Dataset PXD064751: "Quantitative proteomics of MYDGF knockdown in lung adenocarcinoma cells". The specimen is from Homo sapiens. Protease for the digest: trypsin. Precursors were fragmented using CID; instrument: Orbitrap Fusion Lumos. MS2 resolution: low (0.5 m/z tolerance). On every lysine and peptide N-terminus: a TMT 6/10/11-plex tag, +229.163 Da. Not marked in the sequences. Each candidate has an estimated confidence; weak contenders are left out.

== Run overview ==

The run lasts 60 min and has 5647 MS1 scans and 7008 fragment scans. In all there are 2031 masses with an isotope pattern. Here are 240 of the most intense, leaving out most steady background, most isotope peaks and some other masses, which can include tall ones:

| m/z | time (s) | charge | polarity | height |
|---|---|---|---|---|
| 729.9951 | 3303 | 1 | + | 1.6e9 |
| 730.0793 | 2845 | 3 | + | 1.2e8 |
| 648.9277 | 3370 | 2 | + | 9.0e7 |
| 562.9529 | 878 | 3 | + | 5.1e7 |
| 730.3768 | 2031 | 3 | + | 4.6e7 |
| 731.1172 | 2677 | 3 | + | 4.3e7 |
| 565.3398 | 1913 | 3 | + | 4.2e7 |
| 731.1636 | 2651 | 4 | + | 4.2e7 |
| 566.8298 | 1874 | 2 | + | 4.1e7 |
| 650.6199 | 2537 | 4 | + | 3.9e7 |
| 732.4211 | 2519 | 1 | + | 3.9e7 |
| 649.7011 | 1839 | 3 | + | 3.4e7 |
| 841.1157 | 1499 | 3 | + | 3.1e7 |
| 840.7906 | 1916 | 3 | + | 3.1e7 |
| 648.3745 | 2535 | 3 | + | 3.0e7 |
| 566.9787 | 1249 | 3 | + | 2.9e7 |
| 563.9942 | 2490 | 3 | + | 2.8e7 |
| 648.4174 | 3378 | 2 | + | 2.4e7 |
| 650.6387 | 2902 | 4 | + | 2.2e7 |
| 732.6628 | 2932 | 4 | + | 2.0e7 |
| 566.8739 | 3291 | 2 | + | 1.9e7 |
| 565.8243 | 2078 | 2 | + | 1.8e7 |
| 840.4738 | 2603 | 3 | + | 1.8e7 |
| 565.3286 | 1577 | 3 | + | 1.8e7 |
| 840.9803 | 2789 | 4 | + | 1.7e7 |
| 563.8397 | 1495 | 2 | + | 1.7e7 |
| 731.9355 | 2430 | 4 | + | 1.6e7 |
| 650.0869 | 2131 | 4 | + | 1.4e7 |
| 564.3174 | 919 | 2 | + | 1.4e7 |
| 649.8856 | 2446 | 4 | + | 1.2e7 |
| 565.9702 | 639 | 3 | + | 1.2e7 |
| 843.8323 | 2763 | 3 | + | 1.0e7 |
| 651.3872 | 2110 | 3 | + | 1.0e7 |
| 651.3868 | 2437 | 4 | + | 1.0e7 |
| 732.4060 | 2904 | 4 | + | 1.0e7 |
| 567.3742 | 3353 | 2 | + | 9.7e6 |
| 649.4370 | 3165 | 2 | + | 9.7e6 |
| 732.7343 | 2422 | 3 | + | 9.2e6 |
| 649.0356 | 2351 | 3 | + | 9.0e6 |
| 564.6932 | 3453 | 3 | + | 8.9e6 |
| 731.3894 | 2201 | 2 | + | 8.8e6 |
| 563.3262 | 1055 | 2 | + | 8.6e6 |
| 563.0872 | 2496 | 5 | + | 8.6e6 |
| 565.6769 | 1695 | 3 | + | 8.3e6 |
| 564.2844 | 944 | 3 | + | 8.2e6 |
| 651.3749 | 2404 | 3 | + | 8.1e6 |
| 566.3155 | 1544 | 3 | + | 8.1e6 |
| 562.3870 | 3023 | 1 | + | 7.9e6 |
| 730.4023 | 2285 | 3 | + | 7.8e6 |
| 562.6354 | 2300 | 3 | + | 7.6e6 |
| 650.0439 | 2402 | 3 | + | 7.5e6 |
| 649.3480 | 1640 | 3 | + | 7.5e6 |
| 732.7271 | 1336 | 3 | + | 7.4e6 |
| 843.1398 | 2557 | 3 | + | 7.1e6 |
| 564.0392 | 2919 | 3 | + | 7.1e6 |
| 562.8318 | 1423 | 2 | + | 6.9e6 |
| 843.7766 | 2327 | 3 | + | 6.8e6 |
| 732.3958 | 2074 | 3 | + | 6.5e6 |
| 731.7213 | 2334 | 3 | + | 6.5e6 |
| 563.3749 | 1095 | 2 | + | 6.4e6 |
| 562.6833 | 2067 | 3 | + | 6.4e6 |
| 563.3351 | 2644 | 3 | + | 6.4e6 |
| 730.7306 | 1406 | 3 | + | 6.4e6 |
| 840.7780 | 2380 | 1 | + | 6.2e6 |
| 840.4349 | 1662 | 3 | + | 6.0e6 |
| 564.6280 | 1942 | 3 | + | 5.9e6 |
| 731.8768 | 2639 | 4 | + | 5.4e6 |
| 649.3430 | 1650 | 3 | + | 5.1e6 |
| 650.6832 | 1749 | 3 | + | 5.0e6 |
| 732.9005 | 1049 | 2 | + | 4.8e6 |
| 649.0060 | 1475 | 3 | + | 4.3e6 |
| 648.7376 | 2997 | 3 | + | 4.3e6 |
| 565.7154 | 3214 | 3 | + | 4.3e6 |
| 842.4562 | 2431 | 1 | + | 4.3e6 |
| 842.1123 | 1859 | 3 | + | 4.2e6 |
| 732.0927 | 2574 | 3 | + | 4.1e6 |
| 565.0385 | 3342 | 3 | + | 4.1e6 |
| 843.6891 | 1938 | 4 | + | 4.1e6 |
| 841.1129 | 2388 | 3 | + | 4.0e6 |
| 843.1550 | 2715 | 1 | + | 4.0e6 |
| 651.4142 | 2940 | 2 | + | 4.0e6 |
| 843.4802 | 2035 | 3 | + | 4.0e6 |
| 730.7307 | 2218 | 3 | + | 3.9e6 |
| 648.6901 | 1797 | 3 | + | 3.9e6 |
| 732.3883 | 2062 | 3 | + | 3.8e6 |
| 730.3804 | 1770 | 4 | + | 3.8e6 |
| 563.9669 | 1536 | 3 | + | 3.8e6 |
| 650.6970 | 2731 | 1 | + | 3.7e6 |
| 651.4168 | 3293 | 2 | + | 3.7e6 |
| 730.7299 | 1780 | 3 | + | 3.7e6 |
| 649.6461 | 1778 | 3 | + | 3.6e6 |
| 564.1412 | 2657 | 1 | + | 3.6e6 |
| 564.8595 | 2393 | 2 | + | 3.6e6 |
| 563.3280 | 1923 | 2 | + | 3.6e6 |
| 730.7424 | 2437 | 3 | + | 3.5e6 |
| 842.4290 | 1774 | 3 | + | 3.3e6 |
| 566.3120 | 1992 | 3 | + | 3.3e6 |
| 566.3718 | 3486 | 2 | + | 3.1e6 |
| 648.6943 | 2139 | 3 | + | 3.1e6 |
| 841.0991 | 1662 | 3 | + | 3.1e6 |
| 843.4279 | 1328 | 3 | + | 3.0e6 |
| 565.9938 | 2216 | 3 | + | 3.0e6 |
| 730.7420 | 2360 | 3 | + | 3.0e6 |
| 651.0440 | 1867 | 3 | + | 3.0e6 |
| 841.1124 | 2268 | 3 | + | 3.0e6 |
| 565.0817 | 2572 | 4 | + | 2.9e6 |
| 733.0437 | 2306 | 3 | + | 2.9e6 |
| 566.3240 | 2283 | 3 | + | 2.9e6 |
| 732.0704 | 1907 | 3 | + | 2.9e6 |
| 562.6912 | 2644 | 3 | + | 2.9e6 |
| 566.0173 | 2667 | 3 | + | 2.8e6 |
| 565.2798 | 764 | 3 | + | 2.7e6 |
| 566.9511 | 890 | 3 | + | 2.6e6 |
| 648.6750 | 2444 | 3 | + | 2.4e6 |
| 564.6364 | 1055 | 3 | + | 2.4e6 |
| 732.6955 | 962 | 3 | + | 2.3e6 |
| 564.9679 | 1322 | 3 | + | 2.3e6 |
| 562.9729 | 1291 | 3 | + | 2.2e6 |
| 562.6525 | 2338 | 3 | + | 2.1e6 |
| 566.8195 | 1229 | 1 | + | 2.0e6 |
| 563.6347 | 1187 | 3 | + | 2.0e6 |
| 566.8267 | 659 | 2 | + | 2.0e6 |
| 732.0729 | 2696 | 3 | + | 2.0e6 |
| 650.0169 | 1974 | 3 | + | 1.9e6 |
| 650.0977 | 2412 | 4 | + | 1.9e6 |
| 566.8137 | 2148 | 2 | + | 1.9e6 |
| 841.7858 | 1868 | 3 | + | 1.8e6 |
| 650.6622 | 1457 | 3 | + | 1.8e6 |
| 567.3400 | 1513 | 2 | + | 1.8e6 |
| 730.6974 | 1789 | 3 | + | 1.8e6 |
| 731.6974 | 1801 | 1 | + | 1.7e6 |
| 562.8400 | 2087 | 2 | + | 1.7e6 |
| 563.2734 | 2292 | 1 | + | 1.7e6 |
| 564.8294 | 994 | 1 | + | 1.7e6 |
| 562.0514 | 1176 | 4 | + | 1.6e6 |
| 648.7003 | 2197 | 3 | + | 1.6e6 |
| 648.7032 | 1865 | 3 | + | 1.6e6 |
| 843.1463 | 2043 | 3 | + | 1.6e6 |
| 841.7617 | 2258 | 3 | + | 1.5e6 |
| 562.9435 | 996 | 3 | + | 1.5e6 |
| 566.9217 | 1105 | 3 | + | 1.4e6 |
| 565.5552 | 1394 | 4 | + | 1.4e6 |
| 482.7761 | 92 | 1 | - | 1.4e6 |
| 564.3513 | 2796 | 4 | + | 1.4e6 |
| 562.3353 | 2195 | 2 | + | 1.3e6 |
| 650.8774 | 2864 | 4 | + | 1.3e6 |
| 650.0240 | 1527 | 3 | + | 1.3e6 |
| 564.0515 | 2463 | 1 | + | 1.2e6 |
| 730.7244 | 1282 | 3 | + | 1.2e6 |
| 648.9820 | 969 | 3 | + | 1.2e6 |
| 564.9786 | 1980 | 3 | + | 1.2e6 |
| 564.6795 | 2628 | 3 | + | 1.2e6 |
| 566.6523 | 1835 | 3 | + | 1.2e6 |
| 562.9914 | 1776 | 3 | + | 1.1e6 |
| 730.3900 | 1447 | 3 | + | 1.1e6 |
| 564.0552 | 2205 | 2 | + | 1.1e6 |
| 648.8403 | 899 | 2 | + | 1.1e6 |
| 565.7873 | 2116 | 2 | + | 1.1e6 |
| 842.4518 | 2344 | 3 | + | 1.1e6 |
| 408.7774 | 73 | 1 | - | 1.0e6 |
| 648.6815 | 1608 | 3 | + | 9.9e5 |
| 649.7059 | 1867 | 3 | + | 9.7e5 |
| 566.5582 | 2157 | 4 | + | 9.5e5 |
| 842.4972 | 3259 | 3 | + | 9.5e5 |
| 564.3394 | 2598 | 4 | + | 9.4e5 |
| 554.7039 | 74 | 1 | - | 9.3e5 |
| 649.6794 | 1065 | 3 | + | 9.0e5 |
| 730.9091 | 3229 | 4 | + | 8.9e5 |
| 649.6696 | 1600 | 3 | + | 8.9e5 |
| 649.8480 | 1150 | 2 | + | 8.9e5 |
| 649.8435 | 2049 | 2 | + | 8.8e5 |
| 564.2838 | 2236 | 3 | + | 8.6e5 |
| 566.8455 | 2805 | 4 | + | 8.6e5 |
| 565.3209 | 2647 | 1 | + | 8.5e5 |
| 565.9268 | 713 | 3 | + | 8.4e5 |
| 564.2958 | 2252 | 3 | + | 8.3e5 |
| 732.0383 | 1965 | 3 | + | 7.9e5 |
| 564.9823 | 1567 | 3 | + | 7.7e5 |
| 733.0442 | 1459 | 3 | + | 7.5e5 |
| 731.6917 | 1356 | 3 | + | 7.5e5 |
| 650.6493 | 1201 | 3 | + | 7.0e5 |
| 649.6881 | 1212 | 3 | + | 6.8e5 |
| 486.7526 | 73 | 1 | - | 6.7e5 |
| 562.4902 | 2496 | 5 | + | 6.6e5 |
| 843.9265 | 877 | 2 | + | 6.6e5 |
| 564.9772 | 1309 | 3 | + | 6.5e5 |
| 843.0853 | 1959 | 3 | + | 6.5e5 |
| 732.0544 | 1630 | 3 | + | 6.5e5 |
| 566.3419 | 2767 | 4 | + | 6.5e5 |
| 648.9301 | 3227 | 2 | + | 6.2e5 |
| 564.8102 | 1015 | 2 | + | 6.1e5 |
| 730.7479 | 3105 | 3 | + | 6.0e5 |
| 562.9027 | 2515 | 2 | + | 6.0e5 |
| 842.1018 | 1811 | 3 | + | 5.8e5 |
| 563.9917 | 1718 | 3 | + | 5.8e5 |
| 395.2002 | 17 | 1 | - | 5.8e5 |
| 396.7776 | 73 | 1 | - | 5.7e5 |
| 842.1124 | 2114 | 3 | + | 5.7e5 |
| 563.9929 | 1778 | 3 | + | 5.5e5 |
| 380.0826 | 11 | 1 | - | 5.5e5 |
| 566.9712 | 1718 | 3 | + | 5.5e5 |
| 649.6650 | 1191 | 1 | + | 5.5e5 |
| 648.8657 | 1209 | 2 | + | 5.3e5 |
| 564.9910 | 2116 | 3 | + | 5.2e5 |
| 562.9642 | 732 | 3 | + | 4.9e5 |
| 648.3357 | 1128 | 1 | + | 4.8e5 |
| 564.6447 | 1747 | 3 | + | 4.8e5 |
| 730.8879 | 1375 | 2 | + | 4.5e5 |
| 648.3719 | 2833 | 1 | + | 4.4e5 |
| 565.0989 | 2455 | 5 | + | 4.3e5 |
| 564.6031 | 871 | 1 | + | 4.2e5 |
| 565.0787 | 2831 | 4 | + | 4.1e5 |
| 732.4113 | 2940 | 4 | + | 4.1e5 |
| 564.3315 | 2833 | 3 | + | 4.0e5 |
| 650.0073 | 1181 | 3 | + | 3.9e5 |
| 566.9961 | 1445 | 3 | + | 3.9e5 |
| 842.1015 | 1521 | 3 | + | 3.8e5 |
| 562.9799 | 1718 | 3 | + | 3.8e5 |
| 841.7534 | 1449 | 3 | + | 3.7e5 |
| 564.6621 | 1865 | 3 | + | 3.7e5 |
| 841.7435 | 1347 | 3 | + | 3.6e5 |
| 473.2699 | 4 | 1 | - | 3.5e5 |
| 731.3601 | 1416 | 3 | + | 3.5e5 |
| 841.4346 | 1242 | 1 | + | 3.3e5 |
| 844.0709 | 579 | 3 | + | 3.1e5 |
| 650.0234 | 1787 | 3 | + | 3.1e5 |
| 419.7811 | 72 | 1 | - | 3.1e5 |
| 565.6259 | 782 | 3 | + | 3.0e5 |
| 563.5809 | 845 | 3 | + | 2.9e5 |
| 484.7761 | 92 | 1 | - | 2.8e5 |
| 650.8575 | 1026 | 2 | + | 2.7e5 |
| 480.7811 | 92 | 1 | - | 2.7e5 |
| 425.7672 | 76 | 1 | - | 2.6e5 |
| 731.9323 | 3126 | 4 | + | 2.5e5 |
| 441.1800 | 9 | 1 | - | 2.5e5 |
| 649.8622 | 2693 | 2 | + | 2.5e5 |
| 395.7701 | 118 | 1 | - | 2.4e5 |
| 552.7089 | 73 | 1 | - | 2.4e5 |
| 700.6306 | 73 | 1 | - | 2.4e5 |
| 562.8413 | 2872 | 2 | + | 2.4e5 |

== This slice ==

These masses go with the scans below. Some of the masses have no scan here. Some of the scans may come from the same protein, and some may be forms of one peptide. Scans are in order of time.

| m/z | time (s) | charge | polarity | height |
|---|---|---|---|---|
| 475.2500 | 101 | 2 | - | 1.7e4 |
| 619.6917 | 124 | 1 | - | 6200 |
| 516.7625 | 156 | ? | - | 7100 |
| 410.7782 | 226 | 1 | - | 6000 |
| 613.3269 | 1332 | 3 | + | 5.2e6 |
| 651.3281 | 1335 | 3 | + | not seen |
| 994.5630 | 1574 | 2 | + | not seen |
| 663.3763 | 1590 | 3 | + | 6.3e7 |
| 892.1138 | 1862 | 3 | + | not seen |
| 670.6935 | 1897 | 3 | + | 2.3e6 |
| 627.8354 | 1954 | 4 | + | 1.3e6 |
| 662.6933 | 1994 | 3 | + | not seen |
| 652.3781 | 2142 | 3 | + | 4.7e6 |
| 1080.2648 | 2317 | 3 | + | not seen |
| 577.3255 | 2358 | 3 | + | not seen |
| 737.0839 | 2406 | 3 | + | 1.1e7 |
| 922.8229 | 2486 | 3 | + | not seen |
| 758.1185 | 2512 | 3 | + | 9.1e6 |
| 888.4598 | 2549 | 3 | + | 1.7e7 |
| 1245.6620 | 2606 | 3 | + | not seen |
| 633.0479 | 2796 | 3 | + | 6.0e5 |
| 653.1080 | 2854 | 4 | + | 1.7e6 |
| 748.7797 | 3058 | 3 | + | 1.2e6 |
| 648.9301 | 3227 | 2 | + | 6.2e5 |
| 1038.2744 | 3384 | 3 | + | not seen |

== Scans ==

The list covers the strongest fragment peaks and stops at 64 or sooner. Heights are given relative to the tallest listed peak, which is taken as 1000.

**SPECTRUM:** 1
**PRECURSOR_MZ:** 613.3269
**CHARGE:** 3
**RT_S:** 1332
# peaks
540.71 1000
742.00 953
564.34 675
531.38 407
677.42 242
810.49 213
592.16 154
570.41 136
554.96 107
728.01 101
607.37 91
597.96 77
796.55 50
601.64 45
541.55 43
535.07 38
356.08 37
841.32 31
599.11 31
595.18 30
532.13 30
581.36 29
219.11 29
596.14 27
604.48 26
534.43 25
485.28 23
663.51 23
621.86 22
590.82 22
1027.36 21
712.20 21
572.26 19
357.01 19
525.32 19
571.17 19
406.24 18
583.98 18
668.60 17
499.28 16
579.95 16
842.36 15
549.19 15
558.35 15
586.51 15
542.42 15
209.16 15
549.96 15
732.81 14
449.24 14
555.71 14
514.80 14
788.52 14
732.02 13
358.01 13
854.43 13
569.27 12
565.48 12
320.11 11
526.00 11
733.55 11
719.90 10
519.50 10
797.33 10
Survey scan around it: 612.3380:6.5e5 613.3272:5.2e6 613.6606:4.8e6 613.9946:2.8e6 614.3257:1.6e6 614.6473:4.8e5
Explained peaks: 219.11 is y2 +AE, 356.08 is y3 +H, 485.28 is y4 +E, 712.20 is y6 +VQ, 841.32 is y7 +E, 1027.36 is y9 +GE, 592.16 is y10++ +R, 677.42 is b10++, 742.00 is b11++ +E, 810.49 is b12++ +H, 540.71 is b12+++, 595.18 is y5-H2O, 554.96 is b8-H2O++, 604.48 is b9-H2O++, 607.37 is precursor-H2O+++, 842.36 is y7 13C
Top candidate: LQALRGEEVQEHAE, probability 99%

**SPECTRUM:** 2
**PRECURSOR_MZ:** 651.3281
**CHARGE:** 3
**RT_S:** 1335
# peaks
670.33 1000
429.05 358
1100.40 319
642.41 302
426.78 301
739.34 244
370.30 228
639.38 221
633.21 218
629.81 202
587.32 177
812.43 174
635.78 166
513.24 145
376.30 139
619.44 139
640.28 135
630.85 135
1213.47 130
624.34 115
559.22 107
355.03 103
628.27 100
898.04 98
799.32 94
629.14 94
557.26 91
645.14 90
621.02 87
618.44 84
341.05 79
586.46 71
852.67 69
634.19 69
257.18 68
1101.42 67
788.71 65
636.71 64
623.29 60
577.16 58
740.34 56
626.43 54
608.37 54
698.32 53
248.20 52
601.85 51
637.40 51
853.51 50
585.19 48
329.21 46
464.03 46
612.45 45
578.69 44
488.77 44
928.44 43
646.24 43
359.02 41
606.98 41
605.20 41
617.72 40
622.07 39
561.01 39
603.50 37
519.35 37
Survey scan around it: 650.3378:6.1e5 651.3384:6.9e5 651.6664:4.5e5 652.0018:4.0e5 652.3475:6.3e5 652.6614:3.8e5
Explained peaks: 376.30 is y1 +K, 257.18 is y2++ +H, 642.41 is y3 +E, 739.34 is y4 +P, 370.30 is y4++, 426.78 is y5++ +L, 577.16 is y8++ +EGD, 698.32 is y10++ +IE, 557.26 is b3 +D[Dehydrated]DD, 670.33 is b4 +I, 799.32 is b5 +E, 928.44 is b6 +E, 1100.40 is b8 +GD, 1213.47 is b9 +L, 788.71 is b12++ +PEH, 624.34 is y3-H2O, 513.24 is y2 or y7++, 740.34 is y4 13C, 1101.42 is b8 13C
Top candidate: D[Dehydrated]DDIEEGDLPEHK, probability 30%; alternatively DD[Dehydrated]DIEEGDLPEHK, probability 30%; alternatively DDD[Dehydrated]IEEGDLPEHK, probability 25%
Localization is not certain.

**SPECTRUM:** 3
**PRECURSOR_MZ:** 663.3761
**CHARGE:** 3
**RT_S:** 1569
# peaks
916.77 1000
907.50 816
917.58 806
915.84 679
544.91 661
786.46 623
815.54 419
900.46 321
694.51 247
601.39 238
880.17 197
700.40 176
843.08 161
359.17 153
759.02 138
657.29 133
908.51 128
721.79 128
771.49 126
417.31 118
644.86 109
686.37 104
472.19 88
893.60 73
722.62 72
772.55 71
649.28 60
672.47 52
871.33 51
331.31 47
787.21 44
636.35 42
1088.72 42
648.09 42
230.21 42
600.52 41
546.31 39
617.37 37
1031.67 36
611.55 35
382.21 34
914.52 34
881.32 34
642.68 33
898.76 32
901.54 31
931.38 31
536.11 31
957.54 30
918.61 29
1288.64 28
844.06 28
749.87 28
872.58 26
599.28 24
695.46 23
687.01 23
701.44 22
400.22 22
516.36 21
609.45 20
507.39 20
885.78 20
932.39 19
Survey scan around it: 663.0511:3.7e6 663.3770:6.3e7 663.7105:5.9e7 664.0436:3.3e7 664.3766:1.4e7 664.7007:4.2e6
Explained peaks: 417.31 is y3 +LER, 546.31 is y4 +E, 617.37 is y5 +A, 1031.67 is y7 +GK, 516.36 is y7++, 1088.72 is y8 +G, 544.91 is y8++, 609.45 is y9++ +E, 1288.64 is y10 +A, 644.86 is y10++, 694.51 is y11++ +V, 759.02 is y12++ +E, 815.54 is y13++ +L, 359.17 is b1 +E, 472.19 is b2 +L, 601.39 is b3 +E, 700.40 is b4 +V, 771.49 is b5 +A, 900.46 is b6 +E, 686.37 is b9++ +GGK, 721.79 is b10++ +A, 786.46 is b11++ +E, 843.08 is b12++ +L, 907.50 is b13++ +E, 400.22 is y3-NH3, 599.28 is y5-H2O, 749.87 is y12-H2O++, 331.31 is a1, 657.29 is precursor-H2O+++, 701.44 is b4 13C, 772.55 is b5 13C, 901.54 is b6 13C
Top candidate: ELEVAEGGKAELER, probability 99%

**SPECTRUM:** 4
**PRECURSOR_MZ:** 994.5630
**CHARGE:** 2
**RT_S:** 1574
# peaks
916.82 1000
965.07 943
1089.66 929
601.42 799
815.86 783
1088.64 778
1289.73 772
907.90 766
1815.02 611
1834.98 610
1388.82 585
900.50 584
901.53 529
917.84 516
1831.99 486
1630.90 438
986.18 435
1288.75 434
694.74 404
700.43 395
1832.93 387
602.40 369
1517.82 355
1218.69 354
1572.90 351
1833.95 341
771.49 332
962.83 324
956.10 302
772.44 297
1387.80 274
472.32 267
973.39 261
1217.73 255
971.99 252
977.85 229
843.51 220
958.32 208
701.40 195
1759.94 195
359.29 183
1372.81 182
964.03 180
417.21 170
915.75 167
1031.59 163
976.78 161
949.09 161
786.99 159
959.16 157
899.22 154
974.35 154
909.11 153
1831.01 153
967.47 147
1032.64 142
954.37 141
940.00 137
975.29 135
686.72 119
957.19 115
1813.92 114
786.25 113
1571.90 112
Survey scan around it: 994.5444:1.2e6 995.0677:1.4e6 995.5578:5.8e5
Same neutral mass as scan 3, at another charge and at about the same time. The peaks in common include scan 3's b5, b6, y3, y7, y8, y10, y11++ and y13++.
Explained peaks: 417.21 is y3 +LER, 1031.59 is y7, 1088.64 is y8 +G, 1217.73 is y9 +E, 1288.75 is y10 +A, 1387.80 is y11 +V, 694.74 is y11++, 815.86 is y13++ +LE, 359.29 is b1 +E, 472.32 is b2 +L, 601.42 is b3 +E, 700.43 is b4 +V, 771.49 is b5 +A, 900.50 is b6 +E, 1571.90 is b11, 1813.92 is b13 +LE, 602.40 is b3 13C, 701.40 is b4 13C
Top candidate: ELEVAEGGKAELER, probability 99%

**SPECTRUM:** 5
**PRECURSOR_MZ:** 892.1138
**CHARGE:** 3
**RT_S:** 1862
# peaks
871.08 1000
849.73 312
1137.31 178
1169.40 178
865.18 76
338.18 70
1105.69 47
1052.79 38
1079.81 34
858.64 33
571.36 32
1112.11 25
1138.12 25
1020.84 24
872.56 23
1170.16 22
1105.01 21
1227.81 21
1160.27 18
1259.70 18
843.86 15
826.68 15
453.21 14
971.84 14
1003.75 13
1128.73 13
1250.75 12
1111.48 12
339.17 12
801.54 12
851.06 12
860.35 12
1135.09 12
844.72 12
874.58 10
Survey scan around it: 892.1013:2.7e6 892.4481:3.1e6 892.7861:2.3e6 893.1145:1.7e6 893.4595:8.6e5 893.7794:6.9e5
Explained peaks: 338.18 is y2 +YR, 1052.79 is y15++, 571.36 is b3 +ILD, 1169.40 is b16++
Top candidate: ILDNLM[Oxidation]EM[Oxidation]KSNPETDDYR, probability 90%

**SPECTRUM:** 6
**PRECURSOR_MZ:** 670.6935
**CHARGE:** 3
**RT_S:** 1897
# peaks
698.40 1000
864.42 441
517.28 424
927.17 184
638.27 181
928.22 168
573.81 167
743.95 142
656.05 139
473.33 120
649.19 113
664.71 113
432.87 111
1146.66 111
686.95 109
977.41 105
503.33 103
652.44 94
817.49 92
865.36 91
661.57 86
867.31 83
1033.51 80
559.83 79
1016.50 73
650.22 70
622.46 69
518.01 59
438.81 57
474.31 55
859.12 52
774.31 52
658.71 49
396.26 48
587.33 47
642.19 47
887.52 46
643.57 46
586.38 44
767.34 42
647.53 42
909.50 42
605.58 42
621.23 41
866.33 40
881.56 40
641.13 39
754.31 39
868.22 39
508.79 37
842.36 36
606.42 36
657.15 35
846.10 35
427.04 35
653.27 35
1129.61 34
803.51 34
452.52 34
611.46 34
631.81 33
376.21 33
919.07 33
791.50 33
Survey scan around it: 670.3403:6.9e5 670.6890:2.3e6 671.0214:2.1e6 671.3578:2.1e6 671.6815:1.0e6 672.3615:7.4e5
Explained peaks: 638.27 is y5, 767.34 is y6 +E, 864.42 is y7 +P, 432.87 is y7++, 977.41 is y8 +I, 791.50 is b4, 1033.51 is b6 +LE, 517.28 is b6++, 1146.66 is b7 +I, 573.81 is b7++, 622.46 is b8++ +P, 686.95 is b9++ +E, 743.95 is b10++ +N, 817.49 is b11++ +F, 621.23 is y5-NH3, 1016.50 is b6-NH3, 1129.61 is b7-NH3, 664.71 is precursor-H2O+++, 865.36 is y7 13C
Top candidate: NRYQLEIPENFTTR, probability 99%

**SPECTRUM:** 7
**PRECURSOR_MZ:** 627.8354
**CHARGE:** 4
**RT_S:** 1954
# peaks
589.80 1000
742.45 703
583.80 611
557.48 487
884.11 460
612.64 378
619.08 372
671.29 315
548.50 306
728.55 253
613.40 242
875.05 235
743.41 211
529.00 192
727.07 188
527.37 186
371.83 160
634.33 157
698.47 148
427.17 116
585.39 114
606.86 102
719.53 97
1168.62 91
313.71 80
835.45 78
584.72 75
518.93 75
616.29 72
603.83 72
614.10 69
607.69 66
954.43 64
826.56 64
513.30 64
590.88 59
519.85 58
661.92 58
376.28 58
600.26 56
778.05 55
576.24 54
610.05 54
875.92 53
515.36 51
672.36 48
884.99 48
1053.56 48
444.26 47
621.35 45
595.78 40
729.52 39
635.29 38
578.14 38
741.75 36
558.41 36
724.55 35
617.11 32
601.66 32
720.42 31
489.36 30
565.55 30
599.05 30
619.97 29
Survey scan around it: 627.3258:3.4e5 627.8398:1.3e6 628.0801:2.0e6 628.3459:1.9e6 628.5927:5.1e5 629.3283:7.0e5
Explained peaks: 376.28 is y1 +K, 489.36 is y2 +L, 529.00 is y6++, 728.55 is y10++, 778.05 is y11++ +V, 835.45 is y12++ +D, 884.11 is y13++ +P, 589.80 is y13+++, 444.26 is b2 +VD, 742.45 is b5 +INA, 371.83 is b5++, 954.43 is b7 +PD, 1053.56 is b8 +V, 527.37 is b8++, 1168.62 is b9 +D, 634.33 is b10++ +V, 698.47 is b11++ +Q, 727.07 is b12++ +G, 719.53 is y10-H2O++, 875.05 is y13-H2O++, 671.29 is b4 or y9++, 743.41 is b5 13C
Top candidate: VDINAPDVDVQGPDW[Dioxidation]HLK, probability 85%; alternatively none of these, probability 15%

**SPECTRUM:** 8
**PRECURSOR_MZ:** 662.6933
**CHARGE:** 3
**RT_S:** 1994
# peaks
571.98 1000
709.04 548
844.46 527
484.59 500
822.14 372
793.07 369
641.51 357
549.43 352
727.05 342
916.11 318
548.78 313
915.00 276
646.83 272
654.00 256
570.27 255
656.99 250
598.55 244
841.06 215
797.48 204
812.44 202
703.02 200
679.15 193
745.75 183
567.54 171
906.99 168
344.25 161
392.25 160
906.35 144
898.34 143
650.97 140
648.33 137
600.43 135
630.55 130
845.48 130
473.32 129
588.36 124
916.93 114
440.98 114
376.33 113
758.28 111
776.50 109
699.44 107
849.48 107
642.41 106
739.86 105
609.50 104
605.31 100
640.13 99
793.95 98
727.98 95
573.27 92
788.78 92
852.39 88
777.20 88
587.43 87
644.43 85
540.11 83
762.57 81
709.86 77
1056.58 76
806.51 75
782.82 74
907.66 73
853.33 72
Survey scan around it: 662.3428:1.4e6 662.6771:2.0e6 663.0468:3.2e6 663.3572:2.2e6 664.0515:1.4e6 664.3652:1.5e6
Explained peaks: 630.55 is y5, 844.46 is y7 +LT, 1056.58 is y9 +PD, 709.04 is y12++ +GRF, 822.14 is y14++ +PE, 548.78 is y14+++, 344.25 is b1 +N, 570.27 is b3 +PE, 392.25 is b5++ +GR, 571.98 is b8++ +FPD, 679.15 is b10++ +LT, 793.07 is b12++ +VE, 849.48 is b13++ +L, 656.99 is precursor-H2O+++, 845.48 is y7 13C
Top candidate: NPEGRFPDLTVELNR, probability 99%

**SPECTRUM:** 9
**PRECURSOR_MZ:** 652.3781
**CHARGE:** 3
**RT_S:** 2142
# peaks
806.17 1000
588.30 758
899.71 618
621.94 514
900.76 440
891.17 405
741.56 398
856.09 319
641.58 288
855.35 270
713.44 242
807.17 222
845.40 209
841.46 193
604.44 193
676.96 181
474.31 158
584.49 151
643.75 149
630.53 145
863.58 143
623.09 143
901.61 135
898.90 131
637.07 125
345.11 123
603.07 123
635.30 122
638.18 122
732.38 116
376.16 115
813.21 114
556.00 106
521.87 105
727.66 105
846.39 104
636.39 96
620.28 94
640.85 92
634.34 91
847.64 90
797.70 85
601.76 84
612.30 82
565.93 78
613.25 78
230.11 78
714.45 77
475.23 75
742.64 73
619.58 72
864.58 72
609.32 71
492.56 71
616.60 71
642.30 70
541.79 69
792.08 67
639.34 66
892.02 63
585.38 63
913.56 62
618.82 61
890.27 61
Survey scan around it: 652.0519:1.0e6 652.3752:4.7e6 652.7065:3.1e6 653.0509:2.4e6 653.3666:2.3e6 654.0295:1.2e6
Explained peaks: 345.11 is y3 +VAR, 474.31 is y4 +E, 732.38 is y6 +EE, 845.40 is y7 +L, 621.94 is y10++ +QLR, 584.49 is b3 +LQL, 713.44 is b4 +E, 841.46 is b5 +Q, 556.00 is b7++ +LR, 612.30 is b8++ +L, 676.96 is b9++ +E, 741.56 is b10++ +E, 806.17 is b11++ +E, 891.17 is b13++ +VA, 714.45 is b4 13C, 846.39 is y7 13C
Top candidate: LQLEQLRLEEEVAR, probability 99%

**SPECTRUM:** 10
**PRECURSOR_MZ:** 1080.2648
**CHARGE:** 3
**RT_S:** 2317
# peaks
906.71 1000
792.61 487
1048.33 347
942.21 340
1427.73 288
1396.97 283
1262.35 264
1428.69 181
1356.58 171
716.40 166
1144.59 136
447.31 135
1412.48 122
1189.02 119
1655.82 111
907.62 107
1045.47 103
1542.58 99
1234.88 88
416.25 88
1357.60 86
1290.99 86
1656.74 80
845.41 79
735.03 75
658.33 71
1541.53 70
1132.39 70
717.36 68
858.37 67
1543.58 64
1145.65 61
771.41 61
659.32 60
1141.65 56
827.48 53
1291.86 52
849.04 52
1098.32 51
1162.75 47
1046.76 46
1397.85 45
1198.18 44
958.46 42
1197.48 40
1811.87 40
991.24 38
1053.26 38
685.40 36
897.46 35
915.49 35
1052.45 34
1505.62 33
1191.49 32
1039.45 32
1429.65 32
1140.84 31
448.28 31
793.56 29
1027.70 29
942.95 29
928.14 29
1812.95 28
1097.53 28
Explained peaks: 447.31 is y2 +AK, 716.40 is y5 +GPD, 845.41 is y6 +E, 958.46 is y7 +I, 1045.47 is y8 +S, 1144.59 is y9 +V, 1356.58 is y11 +PD, 1427.73 is y12 +A, 1655.82 is y14 +ID, 1162.75 is y18++, 1234.88 is y20++ +SG, 1412.48 is y23++ +IEI, 416.25 is b2 +AD, 658.33 is b4 +IE, 771.41 is b5 +I, 858.37 is b6 +S, 915.49 is b7 +G, 685.40 is b9++ +PK, 735.03 is b10++ +V, 792.61 is b11++ +D, 849.04 is b12++ +I, 1811.87 is b13 +D, 906.71 is b13++, 942.21 is b14++ +A, 1048.33 is b16++ +PD, 1097.53 is b17++ +V, 1262.35 is b20++ +SIE, 1396.97 is b23++ +GPD, 827.48 is y6-H2O, 1189.02 is b19-H2O++ or b19-NH3++, 1290.99 is b21++ or y21++, 448.28 is y2 13C, 717.36 is y5 13C, 1145.65 is y9 13C, 1357.60 is y11 13C, 1428.69 is y12 13C, 1656.74 is y14 13C, 1812.95 is b13 13C
Top candidate: ADIEISGPKVDIDAPDVSIEGPDAK, probability 99%

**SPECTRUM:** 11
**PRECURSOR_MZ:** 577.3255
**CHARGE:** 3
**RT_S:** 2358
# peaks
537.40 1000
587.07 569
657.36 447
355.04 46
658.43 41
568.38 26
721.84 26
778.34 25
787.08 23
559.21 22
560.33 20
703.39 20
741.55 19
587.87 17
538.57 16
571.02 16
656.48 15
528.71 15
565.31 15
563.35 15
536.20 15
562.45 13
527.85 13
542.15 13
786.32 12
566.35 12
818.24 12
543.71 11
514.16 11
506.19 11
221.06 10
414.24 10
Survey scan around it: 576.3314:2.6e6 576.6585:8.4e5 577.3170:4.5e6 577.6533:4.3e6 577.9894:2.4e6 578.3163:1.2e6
Explained peaks: 537.40 is y9++, 657.36 is b5, 721.84 is b12++, 778.34 is b13++ +I, 658.43 is b5 13C
Top candidate: ALAGDVRDWASAIR, probability 99%

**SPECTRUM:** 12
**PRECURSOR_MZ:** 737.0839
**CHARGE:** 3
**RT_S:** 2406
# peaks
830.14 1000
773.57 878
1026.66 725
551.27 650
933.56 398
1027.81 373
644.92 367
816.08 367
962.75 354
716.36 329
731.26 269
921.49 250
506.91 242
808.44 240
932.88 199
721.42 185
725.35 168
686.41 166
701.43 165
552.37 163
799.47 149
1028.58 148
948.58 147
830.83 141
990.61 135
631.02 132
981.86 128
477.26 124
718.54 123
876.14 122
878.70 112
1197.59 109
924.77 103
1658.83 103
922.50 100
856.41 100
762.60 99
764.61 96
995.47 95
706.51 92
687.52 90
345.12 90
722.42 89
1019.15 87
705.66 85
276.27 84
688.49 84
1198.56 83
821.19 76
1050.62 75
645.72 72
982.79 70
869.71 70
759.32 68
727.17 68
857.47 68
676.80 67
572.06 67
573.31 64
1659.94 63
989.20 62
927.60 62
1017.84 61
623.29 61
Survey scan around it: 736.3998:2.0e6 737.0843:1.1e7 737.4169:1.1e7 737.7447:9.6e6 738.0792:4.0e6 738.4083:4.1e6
Explained peaks: 551.27 is y5, 276.27 is y5++, 721.42 is y7 +GI, 808.44 is y8 +S, 921.49 is y9 +L, 1050.62 is y10 +E, 1197.59 is y11 +F, 762.60 is y14++ +LGR, 876.14 is y16++ +NL, 932.88 is y17++ +N, 345.12 is b1 +D, 573.31 is b3 +NN, 686.41 is b4 +L, 799.47 is b5 +L, 856.41 is b6 +G, 506.91 is b7++ +R, 644.92 is b9++ +FE, 701.43 is b10++ +L, 773.57 is b12++ +SG, 1658.83 is b13 +I, 830.14 is b13++, 878.70 is b14++ +P, 962.75 is b16++ +PA, 995.47 is b7-NH3, 764.61 is b12-H2O++, 731.26 is precursor-H2O+++, 552.37 is y5 13C, 687.52 is b4 13C, 722.42 is y7 13C, 857.47 is b6 13C, 922.50 is y9 13C, 1198.56 is y11 13C, 1659.94 is b13 13C
Top candidate: DNNLLGRFELSGIPPAPR[Methyl], probability 85%; alternatively none of these, probability 15%

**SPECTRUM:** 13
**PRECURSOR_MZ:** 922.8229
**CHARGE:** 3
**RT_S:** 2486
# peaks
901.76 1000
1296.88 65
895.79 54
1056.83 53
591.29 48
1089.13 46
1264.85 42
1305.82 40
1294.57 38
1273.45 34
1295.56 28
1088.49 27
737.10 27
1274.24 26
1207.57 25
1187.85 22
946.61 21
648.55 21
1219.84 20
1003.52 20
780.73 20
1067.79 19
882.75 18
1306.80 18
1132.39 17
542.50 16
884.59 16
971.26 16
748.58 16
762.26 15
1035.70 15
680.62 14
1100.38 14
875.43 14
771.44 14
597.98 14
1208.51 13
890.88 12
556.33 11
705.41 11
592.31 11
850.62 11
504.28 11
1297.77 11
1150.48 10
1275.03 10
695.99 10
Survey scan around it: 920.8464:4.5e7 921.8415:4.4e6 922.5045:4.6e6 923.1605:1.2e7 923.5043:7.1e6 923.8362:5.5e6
Explained peaks: 1003.52 is y8, 1207.57 is y10 +GF, 1294.57 is y11 +S, 1088.49 is y16++, 1219.84 is y18++ +FD, 591.29 is b3 +VFD, 737.10 is b8++, 946.61 is b12++, 1296.88 is b18++, 901.76 is y15-NH3++, 592.31 is b3 13C, 1208.51 is y10 13C, 1295.56 is y11 13C
Top candidate: VFDKYM[Oxidation]TISGFQIEETIDR, probability 99%

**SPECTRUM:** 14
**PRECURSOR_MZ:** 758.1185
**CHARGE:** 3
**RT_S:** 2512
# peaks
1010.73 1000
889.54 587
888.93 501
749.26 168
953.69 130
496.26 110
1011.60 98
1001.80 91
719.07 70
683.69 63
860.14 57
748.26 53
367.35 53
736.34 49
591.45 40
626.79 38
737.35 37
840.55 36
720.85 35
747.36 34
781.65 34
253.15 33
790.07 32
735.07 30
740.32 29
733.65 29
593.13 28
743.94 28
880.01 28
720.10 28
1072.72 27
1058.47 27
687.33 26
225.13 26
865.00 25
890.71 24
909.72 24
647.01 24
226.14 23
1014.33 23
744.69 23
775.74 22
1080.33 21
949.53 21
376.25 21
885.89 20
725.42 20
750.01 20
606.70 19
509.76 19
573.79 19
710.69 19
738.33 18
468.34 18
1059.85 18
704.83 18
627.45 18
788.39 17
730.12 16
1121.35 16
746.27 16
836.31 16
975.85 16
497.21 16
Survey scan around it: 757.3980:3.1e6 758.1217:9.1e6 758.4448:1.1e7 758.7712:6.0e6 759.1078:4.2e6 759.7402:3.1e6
Explained peaks: nothing assigned
Top candidate: unassigned

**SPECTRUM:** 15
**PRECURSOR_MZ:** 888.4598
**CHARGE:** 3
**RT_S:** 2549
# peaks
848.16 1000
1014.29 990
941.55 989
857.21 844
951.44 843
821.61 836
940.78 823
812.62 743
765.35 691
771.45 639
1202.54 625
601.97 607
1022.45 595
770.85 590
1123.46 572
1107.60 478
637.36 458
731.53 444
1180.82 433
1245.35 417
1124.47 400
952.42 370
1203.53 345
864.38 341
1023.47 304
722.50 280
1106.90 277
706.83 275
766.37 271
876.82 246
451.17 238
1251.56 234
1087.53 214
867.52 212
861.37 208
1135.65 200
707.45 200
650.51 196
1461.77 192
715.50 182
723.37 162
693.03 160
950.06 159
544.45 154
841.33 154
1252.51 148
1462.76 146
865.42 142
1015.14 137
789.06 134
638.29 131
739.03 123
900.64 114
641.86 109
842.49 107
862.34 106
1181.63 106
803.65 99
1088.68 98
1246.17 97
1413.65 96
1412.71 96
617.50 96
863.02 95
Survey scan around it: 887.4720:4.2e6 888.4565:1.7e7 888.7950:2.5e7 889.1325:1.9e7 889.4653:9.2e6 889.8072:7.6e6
Explained peaks: 451.17 is y3 +FER, 637.36 is y4 +W, 765.35 is y5 +Q, 864.38 is y6 +V, 951.44 is y7 +S, 1022.45 is y8 +A, 1123.46 is y9 +T, 1251.56 is y10 +Q, 1461.77 is y12 +PL, 731.53 is y12++, 789.06 is y13++ +D, 841.33 is b5, 1087.53 is b7 +VM[Oxidation], 544.45 is b7++, 1202.54 is b8 +D, 601.97 is b8++, 650.51 is b9++ +P, 1412.71 is b10 +L, 706.83 is b10++, 770.85 is b11++ +Q, 821.61 is b12++ +T, 857.21 is b13++ +A, 900.64 is b14++ +S, 950.06 is b15++ +V, 1014.29 is b16++ +Q, 1106.90 is b17++ +W, 1180.82 is b18++ +F, 1245.35 is b19++ +E, 722.50 is y12-H2O++, 638.29 is y4 13C, 766.37 is y5 13C, 842.49 is b5 13C, 865.42 is y6 13C, 952.42 is y7 13C, 1023.47 is y8 13C, 1088.68 is b7 13C, 1124.47 is y9 13C, 1203.53 is b8 13C, 1252.51 is y10 13C, 1413.65 is b10 13C, 1462.76 is y12 13C
Top candidate: HLM[Oxidation]TLVM[Oxidation]DPLQTASVQWFER, probability 99%

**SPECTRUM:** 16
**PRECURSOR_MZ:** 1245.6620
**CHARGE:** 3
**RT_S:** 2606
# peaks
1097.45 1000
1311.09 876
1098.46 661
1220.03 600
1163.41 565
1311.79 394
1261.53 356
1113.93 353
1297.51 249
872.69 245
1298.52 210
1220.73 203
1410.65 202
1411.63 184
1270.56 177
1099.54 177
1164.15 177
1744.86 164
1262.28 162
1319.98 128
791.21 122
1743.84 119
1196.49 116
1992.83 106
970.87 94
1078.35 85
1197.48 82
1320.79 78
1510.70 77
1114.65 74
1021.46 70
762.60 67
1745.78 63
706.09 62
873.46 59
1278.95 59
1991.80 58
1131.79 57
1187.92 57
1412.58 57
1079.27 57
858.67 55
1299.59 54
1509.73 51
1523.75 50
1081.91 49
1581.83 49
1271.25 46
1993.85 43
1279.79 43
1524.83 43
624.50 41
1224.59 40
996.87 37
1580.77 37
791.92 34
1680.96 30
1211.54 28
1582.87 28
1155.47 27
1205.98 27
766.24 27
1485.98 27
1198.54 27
Explained peaks: 766.24 is y6, 1097.45 is y9 +PAY, 1196.49 is y10 +V, 1297.51 is y11 +T, 1509.73 is y13 +VI, 1991.80 is y18, 624.50 is b7++, 1523.75 is b9 +YL, 762.60 is b9++, 1743.84 is b11 +GY, 872.69 is b11++, 970.87 is b13++ +PV, 1021.46 is b14++ +T, 1113.93 is b16++ +NA, 1220.03 is b18++ +VI, 1270.56 is b19++ +T, 1319.98 is b20++ +V, 1271.25 is y23-H2O++, 791.21 is y14++ or b10++, 1078.35 is b15++ or y19++, 1163.41 is y21++ or b17++, 1261.53 is b19-H2O++ or b19-NH3++, 1311.09 is b20-NH3++ or b20-H2O++, 1410.65 is y12 or b8, 1098.46 is y9 13C, 1197.48 is y10 13C, 1298.52 is y11 13C, 1524.83 is b9 13C
Top candidate: M[Oxidation]KEIAEAYLGYPVTNAVITVPAYFNDSQR, probability 99%

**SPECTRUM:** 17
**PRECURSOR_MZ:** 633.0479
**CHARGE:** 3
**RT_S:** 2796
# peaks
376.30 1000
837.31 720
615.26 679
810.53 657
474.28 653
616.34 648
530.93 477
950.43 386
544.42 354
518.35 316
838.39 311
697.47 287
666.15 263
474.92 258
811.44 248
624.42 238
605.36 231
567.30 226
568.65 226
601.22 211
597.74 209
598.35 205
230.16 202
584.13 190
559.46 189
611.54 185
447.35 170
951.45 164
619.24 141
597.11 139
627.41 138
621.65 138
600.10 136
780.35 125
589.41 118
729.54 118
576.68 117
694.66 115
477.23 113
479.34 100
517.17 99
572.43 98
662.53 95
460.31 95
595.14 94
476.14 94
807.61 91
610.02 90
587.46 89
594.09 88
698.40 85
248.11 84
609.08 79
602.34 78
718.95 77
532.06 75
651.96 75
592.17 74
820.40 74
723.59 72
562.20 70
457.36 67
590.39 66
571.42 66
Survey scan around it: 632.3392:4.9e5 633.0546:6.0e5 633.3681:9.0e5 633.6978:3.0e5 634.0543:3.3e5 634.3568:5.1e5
Explained peaks: 567.30 is y5, 780.35 is y7 +NV, 837.31 is y8 +G, 950.43 is y9 +L, 544.42 is y10++ +H, 601.22 is y11++ +L, 697.47 is b5, 810.53 is b6 +L, 474.28 is b7++ +H, 530.93 is b8++ +L, 559.46 is b9++ +G, 694.66 is b12++ +NVG, 820.40 is y8-NH3, 666.15 is b11++ or y6, 698.40 is b5 13C, 811.44 is b6 13C, 838.39 is y8 13C, 951.45 is y9 13C
Top candidate: ILAGILHLGNVGFTSR, probability 99%

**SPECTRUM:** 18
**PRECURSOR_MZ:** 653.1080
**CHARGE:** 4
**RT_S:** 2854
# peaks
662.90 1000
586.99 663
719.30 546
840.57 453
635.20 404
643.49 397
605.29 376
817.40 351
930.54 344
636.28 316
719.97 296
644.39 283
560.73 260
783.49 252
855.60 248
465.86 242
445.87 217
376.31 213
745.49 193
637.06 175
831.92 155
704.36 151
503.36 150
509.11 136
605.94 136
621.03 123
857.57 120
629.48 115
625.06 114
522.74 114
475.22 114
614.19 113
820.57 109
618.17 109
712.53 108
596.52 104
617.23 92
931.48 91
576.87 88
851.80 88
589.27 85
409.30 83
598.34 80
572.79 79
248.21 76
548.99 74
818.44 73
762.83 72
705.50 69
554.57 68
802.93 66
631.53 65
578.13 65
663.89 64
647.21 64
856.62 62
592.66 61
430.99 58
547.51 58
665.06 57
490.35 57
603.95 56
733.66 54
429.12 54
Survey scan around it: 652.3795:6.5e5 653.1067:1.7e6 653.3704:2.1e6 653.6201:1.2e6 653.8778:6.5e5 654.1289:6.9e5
Explained peaks: 376.31 is y1 +K, 475.22 is y2 +V, 647.21 is y4 +GD, 445.87 is y6++ +SR, 503.36 is y7++ +D, 576.87 is y8++ +F, 605.29 is y9++ +G, 662.90 is y10++ +D, 719.30 is y11++ +L, 783.49 is y12++ +Q, 840.57 is y13++ +N, 560.73 is y13+++, 704.36 is b4, 817.40 is b5 +L, 930.54 is b6 +L, 586.99 is b8++ +NQ, 643.49 is b9++ +L, 802.93 is b12++ +DGF, 522.74 is y12+++ or b7++, 705.50 is b4 13C, 818.44 is b5 13C, 931.48 is b6 13C
Top candidate: TMLELLNQLDGFDSRGDVK, probability 99%

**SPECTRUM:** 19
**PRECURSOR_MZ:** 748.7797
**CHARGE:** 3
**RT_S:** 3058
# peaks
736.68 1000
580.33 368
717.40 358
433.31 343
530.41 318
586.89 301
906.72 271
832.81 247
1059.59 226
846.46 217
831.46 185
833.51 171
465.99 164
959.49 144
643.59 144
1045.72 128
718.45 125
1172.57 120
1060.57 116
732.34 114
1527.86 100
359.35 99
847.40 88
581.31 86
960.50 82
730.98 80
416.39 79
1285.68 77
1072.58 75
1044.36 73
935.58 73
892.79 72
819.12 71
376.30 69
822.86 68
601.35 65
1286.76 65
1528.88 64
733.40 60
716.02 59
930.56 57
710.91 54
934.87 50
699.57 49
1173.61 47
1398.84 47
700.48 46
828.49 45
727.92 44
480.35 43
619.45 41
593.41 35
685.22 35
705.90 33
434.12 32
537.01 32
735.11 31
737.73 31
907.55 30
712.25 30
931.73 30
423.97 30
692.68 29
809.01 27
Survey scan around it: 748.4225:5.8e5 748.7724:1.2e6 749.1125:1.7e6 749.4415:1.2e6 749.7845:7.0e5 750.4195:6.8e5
Explained peaks: 376.30 is y1 +K, 433.31 is y2 +G, 580.33 is y3 +F, 717.40 is y4 +H, 359.35 is y4++, 846.46 is y5 +E, 959.49 is y6 +I, 480.35 is y6++, 1072.58 is y7 +L, 593.41 is y8++ +I, 619.45 is b3 +FQN, 732.34 is b4 +I, 831.46 is b5 +V, 930.56 is b6 +V, 1059.59 is b7 +E, 530.41 is b7++, 1172.57 is b8 +I, 586.89 is b8++, 1285.68 is b9 +L, 643.59 is b9++, 1398.84 is b10 +I, 1527.86 is b11 +E, 832.81 is b12++ +H, 906.72 is b13++ +F, 828.49 is y5-H2O, 601.35 is b3-H2O, 465.99 is b6++ or y10-H2O+++, 434.12 is y2 13C, 581.31 is y3 13C, 718.45 is y4 13C, 733.40 is b4 13C, 847.40 is y5 13C, 931.73 is b6 13C, 960.50 is y6 13C, 1060.57 is b7 13C, 1173.61 is b8 13C, 1286.76 is b9 13C, 1528.88 is b11 13C
Top candidate: FQNIVVEILIEHFGK, probability 99%

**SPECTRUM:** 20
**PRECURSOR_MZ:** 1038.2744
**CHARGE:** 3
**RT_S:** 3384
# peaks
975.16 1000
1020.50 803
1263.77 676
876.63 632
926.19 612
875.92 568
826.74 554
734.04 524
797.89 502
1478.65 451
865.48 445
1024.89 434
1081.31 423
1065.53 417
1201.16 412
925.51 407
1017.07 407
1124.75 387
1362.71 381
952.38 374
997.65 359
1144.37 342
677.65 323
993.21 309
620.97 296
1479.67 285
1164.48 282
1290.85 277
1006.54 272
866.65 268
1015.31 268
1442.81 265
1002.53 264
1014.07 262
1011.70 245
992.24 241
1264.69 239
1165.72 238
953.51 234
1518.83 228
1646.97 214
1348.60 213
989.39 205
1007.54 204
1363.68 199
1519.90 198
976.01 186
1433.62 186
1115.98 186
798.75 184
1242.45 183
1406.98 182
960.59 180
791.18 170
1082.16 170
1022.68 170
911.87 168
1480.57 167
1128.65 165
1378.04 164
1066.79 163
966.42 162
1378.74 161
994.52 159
Explained peaks: 865.48 is y7, 952.38 is y8 +S, 1065.53 is y9 +L, 1164.48 is y10 +V, 1263.77 is y11 +V, 1362.71 is y12 +V, 1518.83 is y14 +GV, 1646.97 is y15 +Q, 1144.37 is y19++, 1201.16 is y20++ +L, 1378.74 is y23++ +PEE, 1406.98 is y24++ +G, 620.97 is b8++, 677.65 is b9++ +I, 734.04 is b10++ +L, 797.89 is b11++ +Q, 826.74 is b12++ +G, 875.92 is b13++ +V, 925.51 is b14++ +V, 975.16 is b15++ +V, 1024.89 is b16++ +V, 1081.31 is b17++ +L, 1124.75 is b18++ +S, 1290.85 is b21++ +GFQ, 1115.98 is y18++ or b18-H2O++, 866.65 is y7 13C, 953.51 is y8 13C, 1264.69 is y11 13C, 1363.68 is y12 13C, 1519.90 is y14 13C
Top candidate: AGPEELGKILQGVVVVLSGFQNPFR, probability 99%

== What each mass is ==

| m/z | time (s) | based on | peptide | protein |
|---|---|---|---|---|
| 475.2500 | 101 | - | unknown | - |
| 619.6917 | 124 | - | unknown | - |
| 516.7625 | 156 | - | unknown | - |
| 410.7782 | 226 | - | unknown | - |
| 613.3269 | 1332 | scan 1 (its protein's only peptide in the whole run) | LQALRGEEVQEHAE | CFAP410 (rests on one peptide) |
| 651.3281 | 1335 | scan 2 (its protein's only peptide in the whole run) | D[Dehydrated]DDIEEGDLPEHK (site uncertain) | MESD (rests on one peptide) |
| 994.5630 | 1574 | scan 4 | ELEVAEGGKAELER | CDC37 |
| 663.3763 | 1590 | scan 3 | ELEVAEGGKAELER | CDC37 |
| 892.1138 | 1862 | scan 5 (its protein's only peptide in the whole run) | ILDNLM[Oxidation]EM[Oxidation]KSNPETDDYR | SCFD1 (rests on one peptide) |
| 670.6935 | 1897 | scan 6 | NRYQLEIPENFTTR | MSH6 |
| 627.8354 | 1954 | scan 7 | VDINAPDVDVQGPDW[Dioxidation]HLK | AHNAK |
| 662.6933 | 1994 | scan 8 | NPEGRFPDLTVELNR | MSH6 |
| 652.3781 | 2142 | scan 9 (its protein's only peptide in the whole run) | LQLEQLRLEEEVAR | ITPRIP (rests on one peptide) |
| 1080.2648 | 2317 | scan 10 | ADIEISGPKVDIDAPDVSIEGPDAK | AHNAK |
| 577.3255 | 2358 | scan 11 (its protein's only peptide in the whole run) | ALAGDVRDWASAIR | QSOX2 (rests on one peptide) |
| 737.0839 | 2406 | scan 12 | DNNLLGRFELSGIPPAPR[Methyl] | HSPA1A (or a close relative) |
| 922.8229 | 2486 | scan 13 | VFDKYM[Oxidation]TISGFQIEETIDR | ANXA5 |
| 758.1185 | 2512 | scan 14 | unknown | - |
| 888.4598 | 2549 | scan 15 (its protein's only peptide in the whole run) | HLM[Oxidation]TLVM[Oxidation]DPLQTASVQWFER | ADSL (rests on one peptide) |
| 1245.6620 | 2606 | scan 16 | M[Oxidation]KEIAEAYLGYPVTNAVITVPAYFNDSQR | HSPA1A |
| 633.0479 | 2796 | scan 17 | ILAGILHLGNVGFTSR | MYO5A |
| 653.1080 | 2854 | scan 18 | TMLELLNQLDGFDSRGDVK | PSMC1 |
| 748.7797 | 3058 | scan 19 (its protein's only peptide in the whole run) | FQNIVVEILIEHFGK | OPHN1 (rests on one peptide) |
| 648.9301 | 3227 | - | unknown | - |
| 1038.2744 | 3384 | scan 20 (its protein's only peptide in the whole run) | AGPEELGKILQGVVVVLSGFQNPFR | XRCC1 (rests on one peptide) |

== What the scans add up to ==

- Scans 6 and 8: 2 peptides of DNA mismatch repair protein Msh6 (MSH6, P52701). These scans cover residues 897-911 and 975-988 of its 1360 residues.
- Scans 7 and 10: 2 peptides of Neuroblast differentiation-associated protein AHNAK (AHNAK, Q09666). These scans cover residues 3132-3149 and 4343-4367 of its 5890 residues.
- Scans 12 and 16: 2 peptides of Heat shock 70 kDa protein 1A (HSPA1A, P0DMV8). These scans cover residues 127-155 and 452-469 of its 641 residues. 1 of the peptides could also come from a close relative.